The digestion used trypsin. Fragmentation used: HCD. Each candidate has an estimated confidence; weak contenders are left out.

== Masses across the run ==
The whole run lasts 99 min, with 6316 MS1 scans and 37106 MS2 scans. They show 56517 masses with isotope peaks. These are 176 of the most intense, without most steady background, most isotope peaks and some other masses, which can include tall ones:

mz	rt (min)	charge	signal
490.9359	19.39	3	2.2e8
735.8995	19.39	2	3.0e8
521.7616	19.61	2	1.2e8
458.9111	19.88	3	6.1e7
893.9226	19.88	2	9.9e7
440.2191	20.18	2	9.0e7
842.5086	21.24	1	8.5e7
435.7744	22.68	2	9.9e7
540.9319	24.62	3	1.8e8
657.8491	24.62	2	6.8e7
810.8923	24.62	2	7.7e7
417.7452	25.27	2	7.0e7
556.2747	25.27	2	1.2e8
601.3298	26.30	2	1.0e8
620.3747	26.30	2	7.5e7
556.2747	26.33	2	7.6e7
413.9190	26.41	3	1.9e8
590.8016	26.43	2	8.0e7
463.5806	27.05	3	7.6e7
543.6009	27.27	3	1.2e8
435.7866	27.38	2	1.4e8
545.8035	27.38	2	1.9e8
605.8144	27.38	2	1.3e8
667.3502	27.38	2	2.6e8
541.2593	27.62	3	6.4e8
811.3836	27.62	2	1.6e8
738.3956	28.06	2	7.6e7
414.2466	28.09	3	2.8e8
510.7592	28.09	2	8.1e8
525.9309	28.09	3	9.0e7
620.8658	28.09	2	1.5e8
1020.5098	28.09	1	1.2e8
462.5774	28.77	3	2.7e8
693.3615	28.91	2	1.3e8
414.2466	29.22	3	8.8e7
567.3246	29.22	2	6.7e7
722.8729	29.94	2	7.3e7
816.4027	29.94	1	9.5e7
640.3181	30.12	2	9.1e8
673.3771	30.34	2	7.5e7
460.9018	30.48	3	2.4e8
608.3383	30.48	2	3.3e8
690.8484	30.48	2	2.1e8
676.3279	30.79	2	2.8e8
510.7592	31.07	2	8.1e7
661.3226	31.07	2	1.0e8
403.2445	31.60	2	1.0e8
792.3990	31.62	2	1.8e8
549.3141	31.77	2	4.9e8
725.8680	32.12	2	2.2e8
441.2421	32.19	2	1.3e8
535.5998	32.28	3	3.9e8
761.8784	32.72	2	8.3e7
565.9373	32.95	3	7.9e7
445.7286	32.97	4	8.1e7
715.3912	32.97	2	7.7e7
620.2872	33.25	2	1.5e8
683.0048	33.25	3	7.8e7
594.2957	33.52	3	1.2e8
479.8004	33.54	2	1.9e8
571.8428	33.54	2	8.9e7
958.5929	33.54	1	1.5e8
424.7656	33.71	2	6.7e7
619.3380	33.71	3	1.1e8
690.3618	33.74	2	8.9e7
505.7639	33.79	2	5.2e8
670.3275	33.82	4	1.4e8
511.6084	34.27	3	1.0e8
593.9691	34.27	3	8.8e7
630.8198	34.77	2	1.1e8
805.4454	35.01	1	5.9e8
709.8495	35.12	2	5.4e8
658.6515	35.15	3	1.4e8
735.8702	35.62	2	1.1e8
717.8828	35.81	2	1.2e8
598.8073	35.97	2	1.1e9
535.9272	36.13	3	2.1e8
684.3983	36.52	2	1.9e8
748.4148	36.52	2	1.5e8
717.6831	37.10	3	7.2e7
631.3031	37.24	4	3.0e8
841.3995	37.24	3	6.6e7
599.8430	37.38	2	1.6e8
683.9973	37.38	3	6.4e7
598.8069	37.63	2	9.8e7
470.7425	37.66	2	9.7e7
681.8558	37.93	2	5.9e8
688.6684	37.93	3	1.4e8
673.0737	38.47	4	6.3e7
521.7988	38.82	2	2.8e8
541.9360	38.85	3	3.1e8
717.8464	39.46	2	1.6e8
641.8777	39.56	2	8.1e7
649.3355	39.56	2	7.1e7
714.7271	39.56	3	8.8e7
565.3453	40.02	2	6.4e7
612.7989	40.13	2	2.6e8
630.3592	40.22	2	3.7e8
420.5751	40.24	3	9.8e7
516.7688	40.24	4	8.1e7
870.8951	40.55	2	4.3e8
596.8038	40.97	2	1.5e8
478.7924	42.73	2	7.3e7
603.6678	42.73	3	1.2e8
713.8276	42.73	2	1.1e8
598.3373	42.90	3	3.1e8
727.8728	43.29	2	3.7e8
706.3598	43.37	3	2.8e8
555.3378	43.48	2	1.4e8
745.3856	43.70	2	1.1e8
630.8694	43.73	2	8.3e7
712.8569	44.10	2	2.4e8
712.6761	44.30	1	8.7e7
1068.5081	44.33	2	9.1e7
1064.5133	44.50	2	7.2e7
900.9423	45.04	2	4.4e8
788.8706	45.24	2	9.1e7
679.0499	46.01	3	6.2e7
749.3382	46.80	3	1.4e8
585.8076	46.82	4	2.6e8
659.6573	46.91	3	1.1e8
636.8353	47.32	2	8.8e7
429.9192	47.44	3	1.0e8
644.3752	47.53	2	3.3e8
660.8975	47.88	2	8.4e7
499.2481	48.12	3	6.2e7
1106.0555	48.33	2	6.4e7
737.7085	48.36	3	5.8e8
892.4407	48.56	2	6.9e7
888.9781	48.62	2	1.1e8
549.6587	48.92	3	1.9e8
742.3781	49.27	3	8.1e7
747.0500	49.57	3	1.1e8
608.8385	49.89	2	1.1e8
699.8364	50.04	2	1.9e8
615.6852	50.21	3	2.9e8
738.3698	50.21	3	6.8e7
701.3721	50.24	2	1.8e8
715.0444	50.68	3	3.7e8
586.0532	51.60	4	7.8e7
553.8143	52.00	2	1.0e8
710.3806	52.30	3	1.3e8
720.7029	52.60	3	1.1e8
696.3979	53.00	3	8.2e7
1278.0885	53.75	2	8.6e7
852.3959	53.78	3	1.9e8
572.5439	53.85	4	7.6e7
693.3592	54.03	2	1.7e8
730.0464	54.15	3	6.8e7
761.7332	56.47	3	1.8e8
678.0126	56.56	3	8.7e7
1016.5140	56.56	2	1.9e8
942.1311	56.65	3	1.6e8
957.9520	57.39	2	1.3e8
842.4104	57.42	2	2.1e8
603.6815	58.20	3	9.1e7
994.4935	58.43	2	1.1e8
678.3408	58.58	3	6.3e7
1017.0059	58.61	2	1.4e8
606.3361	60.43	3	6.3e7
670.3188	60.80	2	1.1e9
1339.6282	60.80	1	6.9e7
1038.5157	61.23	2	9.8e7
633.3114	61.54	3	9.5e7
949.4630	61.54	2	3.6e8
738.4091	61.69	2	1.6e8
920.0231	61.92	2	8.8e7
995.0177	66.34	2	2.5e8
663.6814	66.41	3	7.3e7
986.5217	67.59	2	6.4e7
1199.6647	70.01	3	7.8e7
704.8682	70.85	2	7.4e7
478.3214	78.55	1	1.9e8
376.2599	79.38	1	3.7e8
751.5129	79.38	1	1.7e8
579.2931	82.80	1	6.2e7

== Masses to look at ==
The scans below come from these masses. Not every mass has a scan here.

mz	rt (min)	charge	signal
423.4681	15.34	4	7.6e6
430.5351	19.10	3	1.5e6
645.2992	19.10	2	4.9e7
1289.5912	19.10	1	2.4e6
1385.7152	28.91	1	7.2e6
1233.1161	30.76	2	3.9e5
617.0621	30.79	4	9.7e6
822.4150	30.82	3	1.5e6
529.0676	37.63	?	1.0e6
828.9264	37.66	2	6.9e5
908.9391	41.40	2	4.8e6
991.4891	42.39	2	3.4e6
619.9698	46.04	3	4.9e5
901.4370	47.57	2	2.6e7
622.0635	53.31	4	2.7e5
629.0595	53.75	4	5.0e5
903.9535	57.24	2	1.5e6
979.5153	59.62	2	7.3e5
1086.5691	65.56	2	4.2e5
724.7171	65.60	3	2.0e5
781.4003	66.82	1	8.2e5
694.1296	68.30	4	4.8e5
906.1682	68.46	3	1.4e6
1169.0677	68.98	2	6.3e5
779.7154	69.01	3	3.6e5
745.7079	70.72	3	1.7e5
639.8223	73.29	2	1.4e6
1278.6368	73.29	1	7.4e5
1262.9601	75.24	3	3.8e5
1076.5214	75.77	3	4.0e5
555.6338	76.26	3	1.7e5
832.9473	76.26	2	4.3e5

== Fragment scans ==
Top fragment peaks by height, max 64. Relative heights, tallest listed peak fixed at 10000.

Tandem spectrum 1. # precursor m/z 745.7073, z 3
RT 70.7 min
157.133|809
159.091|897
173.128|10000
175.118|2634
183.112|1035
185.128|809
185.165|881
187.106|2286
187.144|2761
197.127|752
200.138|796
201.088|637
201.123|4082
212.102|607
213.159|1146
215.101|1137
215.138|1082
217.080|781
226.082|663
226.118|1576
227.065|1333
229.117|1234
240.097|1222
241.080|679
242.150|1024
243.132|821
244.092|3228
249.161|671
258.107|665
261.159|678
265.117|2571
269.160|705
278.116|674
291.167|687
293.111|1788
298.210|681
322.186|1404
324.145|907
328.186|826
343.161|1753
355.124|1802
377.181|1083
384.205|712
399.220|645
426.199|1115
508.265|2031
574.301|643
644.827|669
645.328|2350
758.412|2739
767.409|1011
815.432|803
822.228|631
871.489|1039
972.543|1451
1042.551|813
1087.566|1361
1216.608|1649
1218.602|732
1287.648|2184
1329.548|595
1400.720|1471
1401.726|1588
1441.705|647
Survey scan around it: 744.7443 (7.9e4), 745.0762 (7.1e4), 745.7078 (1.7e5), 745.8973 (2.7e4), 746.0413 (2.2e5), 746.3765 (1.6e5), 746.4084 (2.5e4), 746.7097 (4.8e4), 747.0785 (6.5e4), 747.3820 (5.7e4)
Matched peaks:
int. LA-CO 157.13
imm W 159.09
a2 173.13
y1 175.12
b2-H2O 183.11
int. LA 185.13
int. VL-CO 185.17
int. DV-CO 187.11
int. TI-CO 187.14
int. TI-H2O 197.13
int. AE 201.09
b2 201.12
int. VL 213.16
int. DV 215.10
int. TI 215.14
int. DT 217.08
int. EQ-H2O 240.10
int. QD 244.09
int. EQ 258.11
int. YE-CO 265.12
int. YE 293.11
y2 322.19
int. HW 324.15
int. DVL 328.19
int. QDV 343.16
int. DVLA 399.22
y3 508.27
y4 645.33
y5 758.41
y6 871.49
y7 972.54
y8 1087.57
y9 1216.61
y10 1287.65
y11 1400.72
y11 iso1 1401.73
Call: SLYEQDVLAEDTILHWFR [secure, 99%]

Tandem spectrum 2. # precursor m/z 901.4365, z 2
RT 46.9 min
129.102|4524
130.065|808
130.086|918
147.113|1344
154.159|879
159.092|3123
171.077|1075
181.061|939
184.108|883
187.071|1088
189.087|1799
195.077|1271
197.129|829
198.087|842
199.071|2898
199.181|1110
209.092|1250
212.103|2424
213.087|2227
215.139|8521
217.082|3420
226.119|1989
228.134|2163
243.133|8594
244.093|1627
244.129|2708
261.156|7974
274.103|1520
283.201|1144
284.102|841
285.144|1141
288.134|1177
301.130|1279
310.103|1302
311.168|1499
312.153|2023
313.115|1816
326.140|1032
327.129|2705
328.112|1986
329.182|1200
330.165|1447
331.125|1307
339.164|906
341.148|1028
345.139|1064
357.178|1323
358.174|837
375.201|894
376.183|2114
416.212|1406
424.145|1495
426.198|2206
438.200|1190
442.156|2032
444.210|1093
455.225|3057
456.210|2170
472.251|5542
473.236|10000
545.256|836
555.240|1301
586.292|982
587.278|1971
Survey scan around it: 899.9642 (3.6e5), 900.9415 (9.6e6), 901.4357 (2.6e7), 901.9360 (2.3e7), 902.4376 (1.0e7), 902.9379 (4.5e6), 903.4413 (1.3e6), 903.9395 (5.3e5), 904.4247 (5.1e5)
Matched peaks:
y1-H2O 129.10
y1-NH3 130.09
y1 147.11
imm W 159.09
int. NP-CO 184.11
int. EG 187.07
int. ES-CO 189.09
int. ES-H2O 199.07
int. NP 212.10
int. PN(+0.98) 213.09
a2 215.14
int. ES 217.08
int. GGL 228.13
b2 243.13
int. EGG 244.09
y2-NH3 244.13
y2 261.16
int. SEG 274.10
int. TW 288.13
int. WN 301.13
b3-H2O 312.15
int. NPN(+0.98) 327.13
b3 330.17
int. SEGG 331.13
int. EGGL 357.18
y3-H2O 358.17
y3 376.18
y4-H2O 455.23
y4-NH3 456.21
y4 473.24
b6-H2O 555.24
y5 587.28
Call: IESEGGLIETWNPN(+0.98)NK [uncertain, 60%]; else IESEGGLIETWN(+0.98)PNNK [outside chance, 20%]; else something else [outside chance, 20%]
Localization is not certain.

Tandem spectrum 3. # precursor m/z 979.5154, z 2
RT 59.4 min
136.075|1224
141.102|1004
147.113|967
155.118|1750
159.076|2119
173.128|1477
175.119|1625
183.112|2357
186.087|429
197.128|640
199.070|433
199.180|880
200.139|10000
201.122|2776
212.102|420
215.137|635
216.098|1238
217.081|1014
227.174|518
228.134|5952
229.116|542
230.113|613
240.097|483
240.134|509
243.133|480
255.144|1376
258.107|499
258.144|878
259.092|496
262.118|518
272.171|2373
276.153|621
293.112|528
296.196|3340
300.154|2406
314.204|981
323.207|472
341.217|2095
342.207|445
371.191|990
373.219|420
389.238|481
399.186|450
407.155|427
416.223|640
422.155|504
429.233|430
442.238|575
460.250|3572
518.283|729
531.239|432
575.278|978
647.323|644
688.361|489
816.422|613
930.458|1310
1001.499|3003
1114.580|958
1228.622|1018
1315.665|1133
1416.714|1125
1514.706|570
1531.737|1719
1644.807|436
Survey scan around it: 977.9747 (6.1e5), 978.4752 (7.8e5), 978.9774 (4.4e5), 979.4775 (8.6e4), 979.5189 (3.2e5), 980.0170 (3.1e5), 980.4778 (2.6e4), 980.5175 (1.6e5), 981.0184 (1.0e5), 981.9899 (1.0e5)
Matched peaks:
a2 173.13
y1 175.12
b2-H2O 183.11
int. AN 186.09
int. DT-H2O 199.07
int. LL-CO 199.18
int. NI-CO 200.14
b2 201.12
int. DT 217.08
int. LL 227.17
int. NI 228.13
int. LD 229.12
y2-NH3 255.14
y2 272.17
b3-H2O 296.20
b3 314.20
y3 373.22
int. SLLD 429.23
y4-H2O 442.24
y4 460.25
y5 575.28
y6 688.36
y7 816.42
y8 930.46
y9 1001.50
y10 1114.58
y11 1228.62
y12 1315.67
y13 1416.71
y14-NH3 1514.71
y14 1531.74
y15 1644.81
Call: ISLLDTSNIANQLDSTPR [secure, 99%]

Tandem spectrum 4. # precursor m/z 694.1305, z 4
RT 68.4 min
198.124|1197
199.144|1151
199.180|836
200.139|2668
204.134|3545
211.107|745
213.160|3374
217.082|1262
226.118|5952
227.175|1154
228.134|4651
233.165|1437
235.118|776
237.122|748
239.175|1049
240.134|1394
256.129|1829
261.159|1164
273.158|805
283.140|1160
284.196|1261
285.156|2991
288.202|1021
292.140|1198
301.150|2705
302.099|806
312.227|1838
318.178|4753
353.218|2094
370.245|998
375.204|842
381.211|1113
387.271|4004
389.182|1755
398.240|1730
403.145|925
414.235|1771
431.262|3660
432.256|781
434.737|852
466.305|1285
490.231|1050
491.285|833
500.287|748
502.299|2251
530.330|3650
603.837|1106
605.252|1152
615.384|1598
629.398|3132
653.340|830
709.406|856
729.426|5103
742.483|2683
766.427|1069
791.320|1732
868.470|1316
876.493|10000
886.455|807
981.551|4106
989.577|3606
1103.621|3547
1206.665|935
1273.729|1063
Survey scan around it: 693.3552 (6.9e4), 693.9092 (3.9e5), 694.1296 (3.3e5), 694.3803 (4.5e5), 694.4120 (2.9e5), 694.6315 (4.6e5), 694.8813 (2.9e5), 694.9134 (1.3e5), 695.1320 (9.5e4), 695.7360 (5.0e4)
Matched peaks:
y2 204.13
b2-NH3 256.13
b2 273.16
int. LNG 285.16
y3-NH3 301.15
int. DAD 302.10
int. LVV 312.23
y3 318.18
int. PQY 389.18
int. TDAD 403.15
y4-NH3 414.24
y4 431.26
b7++ 434.74
int. PQYT 490.23
b8++ 491.29
y5 530.33
b10++ 603.84
y6 629.40
int. PHTLFL 709.41
y7 742.48
b7 868.47
b8 981.55
b10 1206.67
Call: SK(+57.02)PHTLFLPQYTDADFILVVLNGK [outside chance, 15%]; else (+57.02)-SKPHTLFLPQYTDADFILVVLNGK [outside chance, 10%]; else SKPH(+57.02)TLFLPQYTDADFILVVLNGK [outside chance, 10%]; else something else [favoured, 65%]
Localization is not certain.

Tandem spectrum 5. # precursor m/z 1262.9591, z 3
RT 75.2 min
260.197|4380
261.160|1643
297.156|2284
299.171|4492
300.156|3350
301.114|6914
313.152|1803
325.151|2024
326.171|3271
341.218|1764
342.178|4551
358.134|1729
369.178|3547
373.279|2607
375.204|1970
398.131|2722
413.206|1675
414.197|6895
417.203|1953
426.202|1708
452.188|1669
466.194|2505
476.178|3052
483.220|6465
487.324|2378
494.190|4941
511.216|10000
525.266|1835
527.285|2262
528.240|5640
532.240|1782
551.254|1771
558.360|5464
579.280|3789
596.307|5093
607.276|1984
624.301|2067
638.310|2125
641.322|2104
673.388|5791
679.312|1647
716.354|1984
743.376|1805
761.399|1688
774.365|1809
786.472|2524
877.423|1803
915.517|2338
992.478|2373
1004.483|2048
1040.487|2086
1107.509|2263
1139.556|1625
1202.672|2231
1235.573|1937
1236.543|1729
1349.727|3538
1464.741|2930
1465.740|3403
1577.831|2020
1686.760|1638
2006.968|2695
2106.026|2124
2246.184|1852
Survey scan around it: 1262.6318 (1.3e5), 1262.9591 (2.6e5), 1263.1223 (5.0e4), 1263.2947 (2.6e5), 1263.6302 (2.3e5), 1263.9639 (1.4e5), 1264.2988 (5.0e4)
Matched peaks:
y2 260.20
int. ANL 299.17
b3 300.16
int. GEN 301.11
int. PID 326.17
int. NLL 341.22
int. NNL 342.18
int. ENN 358.13
y3 373.28
int. NLF 375.20
b4 414.20
int. DQAH 452.19
y4 487.32
b5-NH3 511.22
int. PIDQA 525.27
b5 528.24
y5 558.36
b6-NH3 624.30
b6 641.32
y6 673.39
y7 786.47
y8 915.52
y11 1202.67
y12 1349.73
y13 1464.74
y13 iso1 1465.74
y14 1577.83
y17 2006.97
Call: LGENNLFGSSPIDQAHVDQWIDFSSLEIDANLLK isolated at M+1 [favoured, 80%]; else something else [outside chance, 20%]

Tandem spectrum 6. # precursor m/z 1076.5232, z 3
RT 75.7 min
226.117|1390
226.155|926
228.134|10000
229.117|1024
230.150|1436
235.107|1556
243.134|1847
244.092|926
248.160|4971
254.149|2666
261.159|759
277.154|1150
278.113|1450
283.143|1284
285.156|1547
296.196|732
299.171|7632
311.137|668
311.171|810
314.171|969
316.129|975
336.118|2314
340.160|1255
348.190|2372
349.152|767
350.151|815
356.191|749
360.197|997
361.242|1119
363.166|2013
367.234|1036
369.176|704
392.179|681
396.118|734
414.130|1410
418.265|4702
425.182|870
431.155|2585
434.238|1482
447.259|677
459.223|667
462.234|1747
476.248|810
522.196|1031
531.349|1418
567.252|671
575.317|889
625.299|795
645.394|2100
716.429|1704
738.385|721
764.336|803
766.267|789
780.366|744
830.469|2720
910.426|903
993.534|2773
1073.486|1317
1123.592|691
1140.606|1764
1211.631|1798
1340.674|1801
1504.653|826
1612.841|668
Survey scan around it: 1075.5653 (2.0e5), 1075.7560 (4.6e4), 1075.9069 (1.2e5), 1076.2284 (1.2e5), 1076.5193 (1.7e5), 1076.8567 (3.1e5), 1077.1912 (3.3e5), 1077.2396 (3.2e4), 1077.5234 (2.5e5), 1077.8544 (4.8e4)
Matched peaks:
b2 228.13
int. DI 229.12
y2-H2O 230.15
int. AY 235.11
int. IE 243.13
y2 248.16
int. YL 277.15
int. YN 278.11
int. FY-CO 283.14
int. NLG 285.16
b3 299.17
int. FY 311.14
int. IEA 314.17
int. WE 316.13
int. YDG 336.12
int. AYL 348.19
int. YNA 349.15
int. YW 350.15
int. ANLG 356.19
y3 361.24
int. QAY 363.17
int. LYD 392.18
y4 418.27
int. FYN 425.18
int. WED 431.16
a4 434.24
b4 462.23
int. QAYL 476.25
int. DGYW 522.20
y5 531.35
b5 575.32
y6 645.39
y7 716.43
b6 738.39
y8 830.47
b8 910.43
y9 993.53
b9 1073.49
y10 1140.61
y11 1211.63
y12 1340.67
Call: VQAYLYDGYWEDIGTIEAFYNANLGITK [secure, 99%]

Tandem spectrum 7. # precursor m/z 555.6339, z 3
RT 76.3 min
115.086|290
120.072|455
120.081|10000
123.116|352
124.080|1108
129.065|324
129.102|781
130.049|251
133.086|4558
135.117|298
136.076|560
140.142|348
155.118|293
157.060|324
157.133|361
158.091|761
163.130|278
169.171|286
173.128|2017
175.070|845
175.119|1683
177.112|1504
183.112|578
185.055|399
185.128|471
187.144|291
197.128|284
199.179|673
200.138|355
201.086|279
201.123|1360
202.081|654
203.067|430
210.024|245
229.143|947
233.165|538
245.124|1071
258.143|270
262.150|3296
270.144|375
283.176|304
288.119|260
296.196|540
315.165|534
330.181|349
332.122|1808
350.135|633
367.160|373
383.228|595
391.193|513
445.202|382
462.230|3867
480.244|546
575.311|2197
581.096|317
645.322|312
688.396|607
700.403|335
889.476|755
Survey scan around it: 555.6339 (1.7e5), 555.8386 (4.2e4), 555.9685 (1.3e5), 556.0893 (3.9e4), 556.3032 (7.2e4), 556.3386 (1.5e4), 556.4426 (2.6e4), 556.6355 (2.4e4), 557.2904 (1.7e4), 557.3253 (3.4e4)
Matched peaks:
imm F 120.08
int. IA-CO 157.13
y1-NH3 158.09
int. LS-CO 173.13
a2 175.07
y1 175.12
int. LS-H2O 183.11
b2-H2O 185.06
int. IA 185.13
int. AE 201.09
int. LS 201.12
int. SN 202.08
b2 203.07
y2-NH3 245.12
y2 262.15
int. AES 288.12
int. LSN 315.17
b3-H2O 332.12
b3 350.14
y3 391.19
b4-H2O 445.20
y4 462.23
y5 575.31
b6-H2O 645.32
y6 688.40
y8 889.48
Call: DSFLSLLSNLIAESR [secure, 99%]

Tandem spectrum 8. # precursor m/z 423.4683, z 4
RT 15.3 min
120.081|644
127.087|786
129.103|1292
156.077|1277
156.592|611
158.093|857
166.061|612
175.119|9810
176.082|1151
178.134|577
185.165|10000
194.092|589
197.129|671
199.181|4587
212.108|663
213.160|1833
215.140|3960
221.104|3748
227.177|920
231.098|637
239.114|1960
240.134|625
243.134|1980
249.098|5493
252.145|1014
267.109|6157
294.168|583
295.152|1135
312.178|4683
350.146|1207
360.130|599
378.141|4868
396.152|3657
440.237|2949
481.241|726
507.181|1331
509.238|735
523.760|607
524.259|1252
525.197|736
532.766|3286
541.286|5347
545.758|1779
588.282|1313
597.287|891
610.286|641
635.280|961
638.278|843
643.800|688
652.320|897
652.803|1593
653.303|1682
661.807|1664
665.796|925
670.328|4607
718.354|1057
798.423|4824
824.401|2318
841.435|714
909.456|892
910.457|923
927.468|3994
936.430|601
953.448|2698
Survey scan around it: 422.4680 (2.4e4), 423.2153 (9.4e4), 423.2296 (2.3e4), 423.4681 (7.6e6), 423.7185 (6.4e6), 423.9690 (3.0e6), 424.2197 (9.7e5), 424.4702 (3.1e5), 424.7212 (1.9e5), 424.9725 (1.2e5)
Matched peaks:
y2++ 156.59
y1-NH3 158.09
y1 175.12
a2 185.17
int. LL-CO 199.18
y3-NH3++ 212.11
b2 213.16
int. LE-CO 215.14
int. LL 227.18
int. ET 231.10
int. LE 243.13
y2-H2O 294.17
y2-NH3 295.15
y2 312.18
y3 440.24
y4-NH3 524.26
y4 541.29
y8-NH3++ 545.76
y5-H2O 652.32
y5-NH3 653.30
y5 670.33
y6 798.42
Call: VLLEEH(+57.02)DKETQHR [outside chance, 25%]; else VLLEEHD(+57.02)KETQHR [outside chance, 15%]; else VLLEEHDK(+57.02)ETQHR [outside chance, 10%]; else VLLEE(+57.02)HDKETQHR [outside chance, 10%]; else something else [uncertain, 40%]
Localization is not certain.

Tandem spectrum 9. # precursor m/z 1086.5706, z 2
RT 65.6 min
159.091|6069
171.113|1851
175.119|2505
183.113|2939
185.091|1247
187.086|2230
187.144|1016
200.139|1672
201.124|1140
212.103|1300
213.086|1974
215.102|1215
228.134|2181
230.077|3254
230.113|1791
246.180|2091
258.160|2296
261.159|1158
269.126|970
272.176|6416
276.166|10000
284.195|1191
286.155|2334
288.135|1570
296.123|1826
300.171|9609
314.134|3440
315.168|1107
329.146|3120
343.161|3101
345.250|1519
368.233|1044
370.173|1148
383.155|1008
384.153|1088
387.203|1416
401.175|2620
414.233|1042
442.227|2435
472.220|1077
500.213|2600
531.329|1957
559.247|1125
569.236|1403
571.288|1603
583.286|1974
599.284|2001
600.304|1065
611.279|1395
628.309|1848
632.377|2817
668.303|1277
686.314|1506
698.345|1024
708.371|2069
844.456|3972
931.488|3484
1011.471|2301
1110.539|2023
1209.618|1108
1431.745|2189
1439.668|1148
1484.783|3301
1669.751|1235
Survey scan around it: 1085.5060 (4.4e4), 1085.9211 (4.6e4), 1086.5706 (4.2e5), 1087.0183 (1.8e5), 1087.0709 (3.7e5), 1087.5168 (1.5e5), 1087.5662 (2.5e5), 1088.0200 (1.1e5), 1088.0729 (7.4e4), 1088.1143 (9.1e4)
Matched peaks:
imm W 159.09
y2 246.18
a2 272.18
int. PDT-H2O 296.12
b2 300.17
int. PDT 314.13
int. NIS 315.17
int. VDN 329.15
int. DNI 343.16
y3 345.25
int. TWV 387.20
int. ATQI 414.23
int. VDNI 442.23
int. PDTW 500.21
y4 531.33
int. PDTWV 599.28
b5-NH3 611.28
b5 628.31
y5 632.38
y7 844.46
y8 931.49
y13 1431.75
Call: IWVDNISATQISPDTWVVK [secure, 99%]
Looks chimeric with: GILGYTEDDVVSTDFIGDTR, charge 2, m/z 1087.02; its peaks: b2 171.11, y1 175.12, y2 276.17, b3 284.20, y6 708.37, y9 1011.47, y10 1110.54, y11 1209.62, y13 1439.67, y15 1669.75

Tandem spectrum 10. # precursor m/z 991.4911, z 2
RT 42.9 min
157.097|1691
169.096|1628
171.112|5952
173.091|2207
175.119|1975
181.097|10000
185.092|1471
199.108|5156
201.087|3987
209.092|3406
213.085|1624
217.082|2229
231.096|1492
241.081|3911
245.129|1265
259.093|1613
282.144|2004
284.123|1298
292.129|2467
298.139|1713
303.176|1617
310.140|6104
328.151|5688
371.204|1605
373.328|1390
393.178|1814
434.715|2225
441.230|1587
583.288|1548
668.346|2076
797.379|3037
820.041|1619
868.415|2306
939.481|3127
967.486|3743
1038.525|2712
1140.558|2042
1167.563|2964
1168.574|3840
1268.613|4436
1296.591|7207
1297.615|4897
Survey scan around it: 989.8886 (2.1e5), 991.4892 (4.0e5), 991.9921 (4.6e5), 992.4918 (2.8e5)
Matched peaks:
int. PAE 298.14
int. EPT-H2O 310.14
int. EPT 328.15
b3 371.20
b7 797.38
b8 868.42
b9 967.49
b10 1038.53
b11 1167.56
b11 iso1 1168.57
Call: VDRPAEEAVAEEPTEIVGA [probable, 90%]

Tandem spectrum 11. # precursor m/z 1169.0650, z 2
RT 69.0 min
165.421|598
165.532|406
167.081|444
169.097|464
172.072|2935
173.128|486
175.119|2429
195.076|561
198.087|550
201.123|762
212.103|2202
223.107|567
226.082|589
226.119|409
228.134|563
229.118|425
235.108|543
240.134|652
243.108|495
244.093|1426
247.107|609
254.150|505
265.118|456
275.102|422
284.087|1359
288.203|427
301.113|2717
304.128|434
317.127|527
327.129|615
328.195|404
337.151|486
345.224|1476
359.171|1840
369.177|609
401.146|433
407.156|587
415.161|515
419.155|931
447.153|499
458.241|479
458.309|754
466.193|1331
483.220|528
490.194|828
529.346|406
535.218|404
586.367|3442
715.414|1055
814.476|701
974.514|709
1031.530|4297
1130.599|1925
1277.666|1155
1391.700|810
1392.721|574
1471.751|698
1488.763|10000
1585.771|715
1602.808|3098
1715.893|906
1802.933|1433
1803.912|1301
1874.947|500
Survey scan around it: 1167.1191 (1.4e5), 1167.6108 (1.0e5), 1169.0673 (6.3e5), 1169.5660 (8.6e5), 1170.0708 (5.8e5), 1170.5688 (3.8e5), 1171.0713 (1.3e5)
Matched peaks:
b2 172.07
int. SL-CO 173.13
y1 175.12
int. SL 201.12
int. NP 212.10
int. NE-H2O 226.08
int. LN 228.13
int. VE 229.12
int. YA 235.11
int. NE 244.09
b3-NH3 284.09
y2 288.20
b3 301.11
int. VGC(+57.02) 317.13
y3-NH3 328.20
y3 345.22
int. PNF 359.17
int. NEY 407.16
b4-NH3 447.15
int. PNFV 458.24
y4 458.31
y5 529.35
b5 535.22
y6 586.37
y7 715.41
y8 814.48
y9 974.51
y10 1031.53
y11 1130.60
y12 1277.67
y13 1391.70
y14-NH3 1471.75
y14 1488.76
y15-NH3 1585.77
y15 1602.81
y16 1715.89
y17 1802.93
Call: GNEYASLNPNFVGC(+57.02)VEGALGIR [secure, 99%]

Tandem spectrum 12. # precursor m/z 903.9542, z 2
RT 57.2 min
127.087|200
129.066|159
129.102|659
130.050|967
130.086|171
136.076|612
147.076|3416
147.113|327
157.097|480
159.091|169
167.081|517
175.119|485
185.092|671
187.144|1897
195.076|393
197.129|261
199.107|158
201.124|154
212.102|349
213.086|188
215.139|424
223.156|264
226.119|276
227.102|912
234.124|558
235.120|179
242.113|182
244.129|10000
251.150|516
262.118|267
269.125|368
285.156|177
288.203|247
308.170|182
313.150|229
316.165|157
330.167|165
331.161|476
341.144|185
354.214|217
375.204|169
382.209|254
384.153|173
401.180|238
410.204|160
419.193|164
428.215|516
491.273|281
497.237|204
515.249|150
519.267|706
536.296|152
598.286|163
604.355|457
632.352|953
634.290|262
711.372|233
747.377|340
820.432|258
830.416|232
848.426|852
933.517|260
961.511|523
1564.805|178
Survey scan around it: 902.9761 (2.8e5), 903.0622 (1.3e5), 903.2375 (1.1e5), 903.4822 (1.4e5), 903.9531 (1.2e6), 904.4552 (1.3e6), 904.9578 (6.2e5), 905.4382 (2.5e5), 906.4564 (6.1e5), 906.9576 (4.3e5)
Matched peaks:
y1-H2O 129.07
y1-NH3 130.05
y1 147.08
int. PS-CO 157.10
int. PS-H2O 167.08
int. PS 185.09
a2 187.14
b2-H2O 197.13
int. PN 212.10
int. DP 213.09
b2 215.14
int. LH-CO 223.16
y2-H2O 226.12
y2-NH3 227.10
y2 244.13
int. LH 251.15
int. PNG 269.13
int. NGL 285.16
int. GLH 308.17
y3-H2O 313.15
b3 330.17
y3 331.16
int. PNGL 382.21
int. DPNG 384.15
y4-H2O 410.20
int. PSFS 419.19
y4 428.22
y5-H2O 497.24
y5 515.25
int. PNGLH 519.27
b6 598.29
int. PNGLHL 632.35
b7 711.37
a8 820.43
b8-H2O 830.42
b8 848.43
a9 933.52
b9 961.51
Call: TIDPNGLHLPSFSPSPQ [secure, 99%]

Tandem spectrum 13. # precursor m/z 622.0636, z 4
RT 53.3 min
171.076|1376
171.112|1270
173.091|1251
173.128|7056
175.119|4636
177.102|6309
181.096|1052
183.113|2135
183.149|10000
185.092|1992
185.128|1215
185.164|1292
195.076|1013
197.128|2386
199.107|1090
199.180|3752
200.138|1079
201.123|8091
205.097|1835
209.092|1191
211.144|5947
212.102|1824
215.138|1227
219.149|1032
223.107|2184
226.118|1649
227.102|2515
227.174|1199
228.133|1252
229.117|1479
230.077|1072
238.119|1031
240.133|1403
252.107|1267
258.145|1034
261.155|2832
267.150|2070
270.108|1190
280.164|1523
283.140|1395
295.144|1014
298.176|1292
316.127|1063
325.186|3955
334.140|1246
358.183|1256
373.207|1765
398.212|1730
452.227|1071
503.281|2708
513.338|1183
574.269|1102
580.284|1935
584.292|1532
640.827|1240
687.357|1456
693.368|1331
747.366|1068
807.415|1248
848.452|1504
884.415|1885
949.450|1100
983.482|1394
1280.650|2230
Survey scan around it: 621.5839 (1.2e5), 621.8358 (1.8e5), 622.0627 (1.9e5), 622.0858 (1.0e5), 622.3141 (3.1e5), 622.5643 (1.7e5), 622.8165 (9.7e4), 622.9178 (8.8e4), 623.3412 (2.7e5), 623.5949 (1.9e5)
Matched peaks:
a2 177.10
b2 205.10
y2 261.16
y3 398.21
y4 584.29
y10++ 640.83
y6 884.42
y7 983.48
y10 1280.65
Call: GFYSTEPVPLNPSIVHYWHNK [probable, 90%]

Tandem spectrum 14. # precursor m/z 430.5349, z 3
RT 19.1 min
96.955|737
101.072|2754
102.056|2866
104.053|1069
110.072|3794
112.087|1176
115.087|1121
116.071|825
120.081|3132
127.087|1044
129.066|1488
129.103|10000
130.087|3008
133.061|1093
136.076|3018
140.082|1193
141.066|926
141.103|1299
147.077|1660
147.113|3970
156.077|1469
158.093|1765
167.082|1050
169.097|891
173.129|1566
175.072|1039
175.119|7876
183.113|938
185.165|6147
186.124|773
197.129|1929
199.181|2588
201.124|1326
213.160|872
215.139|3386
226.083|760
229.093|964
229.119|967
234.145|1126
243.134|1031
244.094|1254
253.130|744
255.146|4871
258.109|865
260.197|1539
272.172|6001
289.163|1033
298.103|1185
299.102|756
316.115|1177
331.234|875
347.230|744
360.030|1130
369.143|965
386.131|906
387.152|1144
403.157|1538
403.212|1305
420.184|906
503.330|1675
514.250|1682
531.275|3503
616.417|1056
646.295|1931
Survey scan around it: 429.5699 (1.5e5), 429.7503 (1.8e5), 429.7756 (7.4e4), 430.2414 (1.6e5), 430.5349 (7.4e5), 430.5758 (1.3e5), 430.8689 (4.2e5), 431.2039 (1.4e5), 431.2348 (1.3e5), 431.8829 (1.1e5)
Matched peaks:
imm Q 101.07
imm M 104.05
imm R-NH3 112.09
a2 147.08
y1-NH3 158.09
b2 175.07
y1 175.12
y2-NH3 255.15
y2 272.17
b4-NH3 386.13
b4 403.16
y3 403.21
y4 531.28
y5 646.30
Call: SSNNQLDQMPR [secure, 99%]

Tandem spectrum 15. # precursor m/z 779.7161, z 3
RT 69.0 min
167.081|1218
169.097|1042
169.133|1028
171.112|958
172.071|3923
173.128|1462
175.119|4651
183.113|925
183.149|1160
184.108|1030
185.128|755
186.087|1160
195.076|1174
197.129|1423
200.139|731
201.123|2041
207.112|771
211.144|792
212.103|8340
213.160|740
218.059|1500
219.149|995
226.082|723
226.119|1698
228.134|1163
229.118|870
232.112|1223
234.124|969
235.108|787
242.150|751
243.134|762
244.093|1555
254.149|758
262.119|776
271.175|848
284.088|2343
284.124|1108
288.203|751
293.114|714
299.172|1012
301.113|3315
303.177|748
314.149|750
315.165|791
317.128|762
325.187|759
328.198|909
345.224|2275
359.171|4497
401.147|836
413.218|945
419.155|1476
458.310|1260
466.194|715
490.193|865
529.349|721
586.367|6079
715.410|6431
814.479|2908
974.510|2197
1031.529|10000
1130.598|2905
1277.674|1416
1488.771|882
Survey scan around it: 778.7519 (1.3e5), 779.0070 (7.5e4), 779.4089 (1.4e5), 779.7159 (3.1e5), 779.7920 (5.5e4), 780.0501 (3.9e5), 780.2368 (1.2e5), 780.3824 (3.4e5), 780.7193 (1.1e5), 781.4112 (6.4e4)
Same neutral mass as scan 11, in a different charge state and at about the same time. The peaks in common include that scan's y6, y7, y8, y9, y10, y11, y12 and y14.
Matched peaks:
int. LG 171.11
b2 172.07
int. SL-CO 173.13
y1 175.12
int. SL-H2O 183.11
int. NP-CO 184.11
int. AL 185.13
int. LN-CO 200.14
int. SL 201.12
int. YA-CO 207.11
int. NP 212.10
int. GC(+57.02) 218.06
int. NE-H2O 226.08
int. LN 228.13
int. VE 229.12
int. NF-CO 234.12
int. YA 235.11
int. GAL 242.15
int. NE 244.09
int. NF 262.12
y2-NH3 271.18
b3-NH3 284.09
y2 288.20
int. EY 293.11
int. GALG 299.17
b3 301.11
int. SLN 315.17
int. VGC(+57.02) 317.13
int. LNP 325.19
y3-NH3 328.20
y3 345.22
int. PNF 359.17
y4 458.31
y5 529.35
y6 586.37
y7 715.41
y8 814.48
y9 974.51
y10 1031.53
y11 1130.60
y12 1277.67
y14 1488.77
Call: GNEYASLNPNFVGC(+57.02)VEGALGIR [secure, 99%]

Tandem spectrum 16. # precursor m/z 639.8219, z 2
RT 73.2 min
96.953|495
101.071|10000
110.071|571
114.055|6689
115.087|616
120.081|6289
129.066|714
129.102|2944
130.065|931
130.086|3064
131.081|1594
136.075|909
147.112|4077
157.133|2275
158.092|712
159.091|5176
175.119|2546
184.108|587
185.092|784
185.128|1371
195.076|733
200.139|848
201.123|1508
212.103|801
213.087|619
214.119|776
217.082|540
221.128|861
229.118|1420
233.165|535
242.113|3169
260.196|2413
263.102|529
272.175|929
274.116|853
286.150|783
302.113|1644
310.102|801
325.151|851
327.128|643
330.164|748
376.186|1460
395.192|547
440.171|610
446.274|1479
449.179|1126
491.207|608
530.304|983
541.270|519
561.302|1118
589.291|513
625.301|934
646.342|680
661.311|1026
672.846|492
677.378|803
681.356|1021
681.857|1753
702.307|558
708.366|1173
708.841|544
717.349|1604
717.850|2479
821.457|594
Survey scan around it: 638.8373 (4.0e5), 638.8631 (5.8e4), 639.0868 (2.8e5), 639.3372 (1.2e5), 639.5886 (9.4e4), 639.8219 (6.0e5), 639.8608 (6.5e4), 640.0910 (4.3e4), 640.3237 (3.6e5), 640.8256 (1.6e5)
Matched peaks:
imm Q 101.07
b1 114.06
imm F 120.08
y1-H2O 129.10
y1-NH3 130.09
y1 147.11
imm W 159.09
a2 214.12
b2 242.11
y2 260.20
b3-H2O 325.15
int. TDL 330.16
int. DLF 376.19
y3 446.27
int. FDW 449.18
y4 561.30
y5 708.37
y6 821.46
Call: (+42.01)-AQTDLFDWLK [secure, 99%]

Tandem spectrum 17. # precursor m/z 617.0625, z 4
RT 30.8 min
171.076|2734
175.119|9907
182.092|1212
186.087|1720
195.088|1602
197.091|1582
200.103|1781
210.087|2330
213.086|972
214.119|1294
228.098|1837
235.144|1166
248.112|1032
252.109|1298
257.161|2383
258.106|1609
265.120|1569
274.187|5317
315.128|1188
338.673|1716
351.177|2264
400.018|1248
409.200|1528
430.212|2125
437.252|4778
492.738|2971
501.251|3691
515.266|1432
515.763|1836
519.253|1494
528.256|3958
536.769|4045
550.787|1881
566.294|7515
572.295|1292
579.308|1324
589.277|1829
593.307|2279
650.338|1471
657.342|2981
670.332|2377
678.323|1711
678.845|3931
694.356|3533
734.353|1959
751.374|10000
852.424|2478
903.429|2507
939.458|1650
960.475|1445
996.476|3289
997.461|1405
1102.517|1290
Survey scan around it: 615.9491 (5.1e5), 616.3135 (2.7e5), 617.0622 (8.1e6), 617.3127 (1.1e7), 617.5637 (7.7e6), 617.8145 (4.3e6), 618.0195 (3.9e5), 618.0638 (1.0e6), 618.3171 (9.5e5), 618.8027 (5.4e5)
Matched peaks:
y1 175.12
int. GQ 186.09
int. HG 195.09
b2-NH3 197.09
b2 214.12
int. NH 252.11
y2-NH3 257.16
int. QE 258.11
y2 274.19
int. GQE 315.13
y5-H2O++ 338.67
b3 351.18
y3 437.25
b9-NH3++ 492.74
b9++ 501.25
b10-NH3++ 528.26
b10++ 536.77
y4 566.29
b18+++ 572.30
b11++ 593.31
b13++ 650.34
b14-NH3++ 670.33
b14++ 678.85
y5 694.36
y6-NH3 734.35
y6 751.37
y7 852.42
y8 939.46
y9 996.48
Call: VNHGDLK(+43.01)HGAIGGGIGSTGQEYVR [probable, 85%]; else something else [outside chance, 15%]

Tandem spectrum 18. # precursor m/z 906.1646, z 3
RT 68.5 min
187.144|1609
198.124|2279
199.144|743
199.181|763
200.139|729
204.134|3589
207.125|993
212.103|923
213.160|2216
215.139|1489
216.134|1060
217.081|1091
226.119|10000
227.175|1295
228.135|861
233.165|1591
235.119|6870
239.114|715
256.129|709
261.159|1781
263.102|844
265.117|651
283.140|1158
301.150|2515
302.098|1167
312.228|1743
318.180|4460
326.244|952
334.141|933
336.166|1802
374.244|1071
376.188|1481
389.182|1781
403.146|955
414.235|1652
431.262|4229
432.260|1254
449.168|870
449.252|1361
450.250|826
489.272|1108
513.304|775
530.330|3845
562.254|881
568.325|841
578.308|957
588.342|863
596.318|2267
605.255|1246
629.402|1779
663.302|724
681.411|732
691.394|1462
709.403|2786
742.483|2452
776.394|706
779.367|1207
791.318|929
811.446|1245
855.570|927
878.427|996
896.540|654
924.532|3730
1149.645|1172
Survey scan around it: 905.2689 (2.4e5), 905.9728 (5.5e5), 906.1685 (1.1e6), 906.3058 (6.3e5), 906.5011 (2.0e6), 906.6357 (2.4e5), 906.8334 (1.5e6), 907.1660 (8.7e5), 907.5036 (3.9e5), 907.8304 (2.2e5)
Matched peaks:
b2-H2O 198.12
y2 204.13
b2 216.13
y3-NH3 301.15
int. DAD 302.10
int. LVV 312.23
y3 318.18
int. ILV 326.24
int. ADF 334.14
int. PHT 336.17
int. LFL 374.24
int. DFI 376.19
int. PQY 389.18
int. TDAD 403.15
y4-NH3 414.24
y4 431.26
int. DADF 449.17
int. PHTL 449.25
b4 450.25
int. DFIL 489.27
y5-NH3 513.30
y5 530.33
int. PHTLF 596.32
int. PQYTD 605.26
y6 629.40
int. PHTLFL 709.40
y7 742.48
b7 811.45
y8 855.57
a8 896.54
b8 924.53
b10 1149.65
Call: SKPHTLFLPQYTDADFILVVLNGK [secure, 99%]

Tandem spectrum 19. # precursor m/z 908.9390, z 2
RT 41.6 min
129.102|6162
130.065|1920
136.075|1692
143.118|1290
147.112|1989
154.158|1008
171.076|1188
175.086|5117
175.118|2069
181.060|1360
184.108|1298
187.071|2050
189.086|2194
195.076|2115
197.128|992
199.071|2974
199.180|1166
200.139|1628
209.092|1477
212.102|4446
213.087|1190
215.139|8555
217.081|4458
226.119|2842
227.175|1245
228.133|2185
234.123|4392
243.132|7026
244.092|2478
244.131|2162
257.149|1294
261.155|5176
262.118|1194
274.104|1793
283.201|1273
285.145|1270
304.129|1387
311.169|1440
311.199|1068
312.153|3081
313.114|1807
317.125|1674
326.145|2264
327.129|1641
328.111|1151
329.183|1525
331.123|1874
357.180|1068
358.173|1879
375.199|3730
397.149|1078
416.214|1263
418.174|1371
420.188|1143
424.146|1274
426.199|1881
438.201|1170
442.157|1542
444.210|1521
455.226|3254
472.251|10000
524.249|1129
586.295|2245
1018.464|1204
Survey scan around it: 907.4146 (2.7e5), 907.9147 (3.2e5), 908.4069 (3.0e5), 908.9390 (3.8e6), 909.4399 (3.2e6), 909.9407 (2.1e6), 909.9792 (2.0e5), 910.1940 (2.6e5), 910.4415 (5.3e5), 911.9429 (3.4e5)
Matched peaks:
y1-H2O 129.10
y1 147.11
a2 215.14
int. GGL 228.13
b2 243.13
int. EGG 244.09
y2-NH3 244.13
y2 261.16
int. SEG 274.10
b3-H2O 312.15
int. NPN 326.15
int. SEGG 331.12
y3-NH3 358.17
y3 375.20
int. TW(+15.99)N 418.17
y4-NH3 455.23
y4 472.25
y5 586.30
y8 1018.46
Call: IESEGGLIETW(+15.99)NPNNK [uncertain, 40%]; else something else [uncertain, 60%]

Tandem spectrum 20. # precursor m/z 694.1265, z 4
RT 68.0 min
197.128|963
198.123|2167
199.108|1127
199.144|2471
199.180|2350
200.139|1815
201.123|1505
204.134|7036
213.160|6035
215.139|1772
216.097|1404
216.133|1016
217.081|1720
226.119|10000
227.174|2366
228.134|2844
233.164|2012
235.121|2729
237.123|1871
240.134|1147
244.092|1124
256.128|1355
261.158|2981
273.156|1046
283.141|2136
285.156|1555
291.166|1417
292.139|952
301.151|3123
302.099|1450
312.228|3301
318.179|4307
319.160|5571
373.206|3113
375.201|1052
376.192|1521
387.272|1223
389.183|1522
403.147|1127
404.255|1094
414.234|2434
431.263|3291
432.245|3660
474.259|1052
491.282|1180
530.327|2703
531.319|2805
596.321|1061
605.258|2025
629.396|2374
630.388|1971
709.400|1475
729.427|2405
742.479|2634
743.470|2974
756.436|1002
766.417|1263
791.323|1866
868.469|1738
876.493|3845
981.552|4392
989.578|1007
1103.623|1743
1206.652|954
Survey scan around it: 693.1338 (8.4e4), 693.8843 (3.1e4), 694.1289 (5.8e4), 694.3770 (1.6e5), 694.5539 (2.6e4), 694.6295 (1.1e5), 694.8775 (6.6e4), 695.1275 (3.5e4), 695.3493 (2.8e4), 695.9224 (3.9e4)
Matched peaks:
y2 204.13
y4++ 216.13
b2-NH3 256.13
b2 273.16
int. LNG 285.16
y3-NH3 301.15
int. DAD 302.10
int. LVV 312.23
y3 318.18
int. PQY 389.18
int. TDAD 403.15
y4-NH3 414.23
y4 431.26
b8++ 491.28
y5 530.33
int. PHTLF 596.32
int. PQYTD 605.26
y6 629.40
int. PHTLFL 709.40
y7 742.48
b7 868.47
b8 981.55
b10 1206.65
Call: SK(+57.02)PHTLFLPQYTDADFILVVLNGK [outside chance, 15%]; else (+57.02)-SKPHTLFLPQYTDADFILVVLNGK [outside chance, 10%]; else SKPH(+57.02)TLFLPQYTDADFILVVLNGK [outside chance, 10%]; else something else [favoured, 65%]
Localization is not certain.

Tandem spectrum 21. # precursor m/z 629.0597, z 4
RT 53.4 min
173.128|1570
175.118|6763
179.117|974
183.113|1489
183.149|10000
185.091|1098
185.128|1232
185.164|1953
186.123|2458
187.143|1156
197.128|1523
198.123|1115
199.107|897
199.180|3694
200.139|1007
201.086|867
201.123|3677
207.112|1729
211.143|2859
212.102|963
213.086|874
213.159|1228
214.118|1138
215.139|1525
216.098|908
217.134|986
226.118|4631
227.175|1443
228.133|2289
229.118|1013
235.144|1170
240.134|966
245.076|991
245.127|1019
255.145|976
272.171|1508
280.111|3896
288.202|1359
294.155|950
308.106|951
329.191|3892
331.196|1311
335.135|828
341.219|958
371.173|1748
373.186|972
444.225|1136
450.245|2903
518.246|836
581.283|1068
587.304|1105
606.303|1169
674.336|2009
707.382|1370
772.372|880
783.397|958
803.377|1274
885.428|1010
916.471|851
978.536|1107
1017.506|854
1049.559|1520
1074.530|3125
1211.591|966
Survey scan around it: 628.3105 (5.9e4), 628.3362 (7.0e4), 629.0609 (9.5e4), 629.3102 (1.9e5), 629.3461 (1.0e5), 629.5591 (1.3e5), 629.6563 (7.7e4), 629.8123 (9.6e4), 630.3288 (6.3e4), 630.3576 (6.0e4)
Matched peaks:
y1 175.12
a3 200.14
b3 228.13
y5++ 294.16
int. PIC(+57.02) 371.17
int. FPQ 373.19
int. PQFA 444.23
y4 450.25
y5 587.30
y11++ 606.30
y6 674.34
y14++ 772.37
y7 803.38
y9 1017.51
y10 1074.53
y11 1211.59
Call: GGIPIC(+57.02)FPQFANHGTLESHGFAR [secure, 99%]

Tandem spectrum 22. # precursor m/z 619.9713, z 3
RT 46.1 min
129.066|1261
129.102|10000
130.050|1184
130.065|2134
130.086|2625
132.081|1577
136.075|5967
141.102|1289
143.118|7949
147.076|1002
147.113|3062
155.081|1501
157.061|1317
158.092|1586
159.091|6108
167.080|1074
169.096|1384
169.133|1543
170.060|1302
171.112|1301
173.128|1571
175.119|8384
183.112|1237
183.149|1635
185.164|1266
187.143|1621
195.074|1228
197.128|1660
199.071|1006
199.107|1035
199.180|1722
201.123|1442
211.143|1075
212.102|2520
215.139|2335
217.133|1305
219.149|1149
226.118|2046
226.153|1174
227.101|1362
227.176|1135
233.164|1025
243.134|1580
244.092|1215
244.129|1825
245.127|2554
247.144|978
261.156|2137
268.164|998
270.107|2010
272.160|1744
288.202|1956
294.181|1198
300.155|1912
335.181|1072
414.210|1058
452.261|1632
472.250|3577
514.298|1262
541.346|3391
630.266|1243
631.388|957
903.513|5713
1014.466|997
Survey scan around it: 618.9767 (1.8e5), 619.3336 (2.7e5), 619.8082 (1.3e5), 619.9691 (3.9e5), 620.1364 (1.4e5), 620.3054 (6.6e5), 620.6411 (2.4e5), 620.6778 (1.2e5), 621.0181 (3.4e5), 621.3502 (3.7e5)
Matched peaks:
y1-H2O 129.10
y1-NH3 130.09
a1 143.12
y1 147.11
imm W 159.09
b1 171.11
int. EGG 244.09
y2-NH3 244.13
y2 261.16
a2 272.16
b2 300.16
y4 472.25
b6 630.27
Call: (+57.02)-IESEGGLIETWNPNNK [outside chance, 35%]; else something else [favoured, 65%]

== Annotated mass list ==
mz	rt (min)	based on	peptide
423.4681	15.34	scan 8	VLLEEH(+57.02)DKETQHR (only a guess)
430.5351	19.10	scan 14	SSNNQLDQMPR
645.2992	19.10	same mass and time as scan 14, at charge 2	SSNNQLDQMPR
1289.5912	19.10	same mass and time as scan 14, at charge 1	SSNNQLDQMPR
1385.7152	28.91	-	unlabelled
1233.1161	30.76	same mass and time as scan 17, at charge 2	VNHGDLK(+43.01)HGAIGGGIGSTGQEYVR
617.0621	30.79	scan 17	VNHGDLK(+43.01)HGAIGGGIGSTGQEYVR
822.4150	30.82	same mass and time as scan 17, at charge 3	VNHGDLK(+43.01)HGAIGGGIGSTGQEYVR
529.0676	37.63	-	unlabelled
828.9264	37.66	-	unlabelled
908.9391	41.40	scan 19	IESEGGLIETW(+15.99)NPNNK (only a guess)
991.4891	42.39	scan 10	VDRPAEEAVAEEPTEIVGA
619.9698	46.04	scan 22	(+57.02)-IESEGGLIETWNPNNK (only a guess)
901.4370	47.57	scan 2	IESEGGLIETWNPN(+0.98)NK (uncertain)
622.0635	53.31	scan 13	GFYSTEPVPLNPSIVHYWHNK
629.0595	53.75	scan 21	GGIPIC(+57.02)FPQFANHGTLESHGFAR
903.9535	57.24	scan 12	TIDPNGLHLPSFSPSPQ
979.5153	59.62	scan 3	ISLLDTSNIANQLDSTPR
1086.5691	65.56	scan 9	IWVDNISATQISPDTWVVK
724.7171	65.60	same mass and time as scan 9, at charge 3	IWVDNISATQISPDTWVVK
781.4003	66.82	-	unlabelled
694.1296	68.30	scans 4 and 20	SK(+57.02)PHTLFLPQYTDADFILVVLNGK (only a guess)
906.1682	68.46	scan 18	SKPHTLFLPQYTDADFILVVLNGK
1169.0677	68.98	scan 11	GNEYASLNPNFVGC(+57.02)VEGALGIR
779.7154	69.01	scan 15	GNEYASLNPNFVGC(+57.02)VEGALGIR
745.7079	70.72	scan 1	SLYEQDVLAEDTILHWFR
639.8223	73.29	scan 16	(+42.01)-AQTDLFDWLK
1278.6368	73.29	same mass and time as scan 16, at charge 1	(+42.01)-AQTDLFDWLK
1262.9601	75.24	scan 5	LGENNLFGSSPIDQAHVDQWIDFSSLEIDANLLK isolated at M+1 (uncertain)
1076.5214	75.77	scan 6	VQAYLYDGYWEDIGTIEAFYNANLGITK
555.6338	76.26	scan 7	DSFLSLLSNLIAESR
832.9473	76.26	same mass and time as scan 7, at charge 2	DSFLSLLSNLIAESR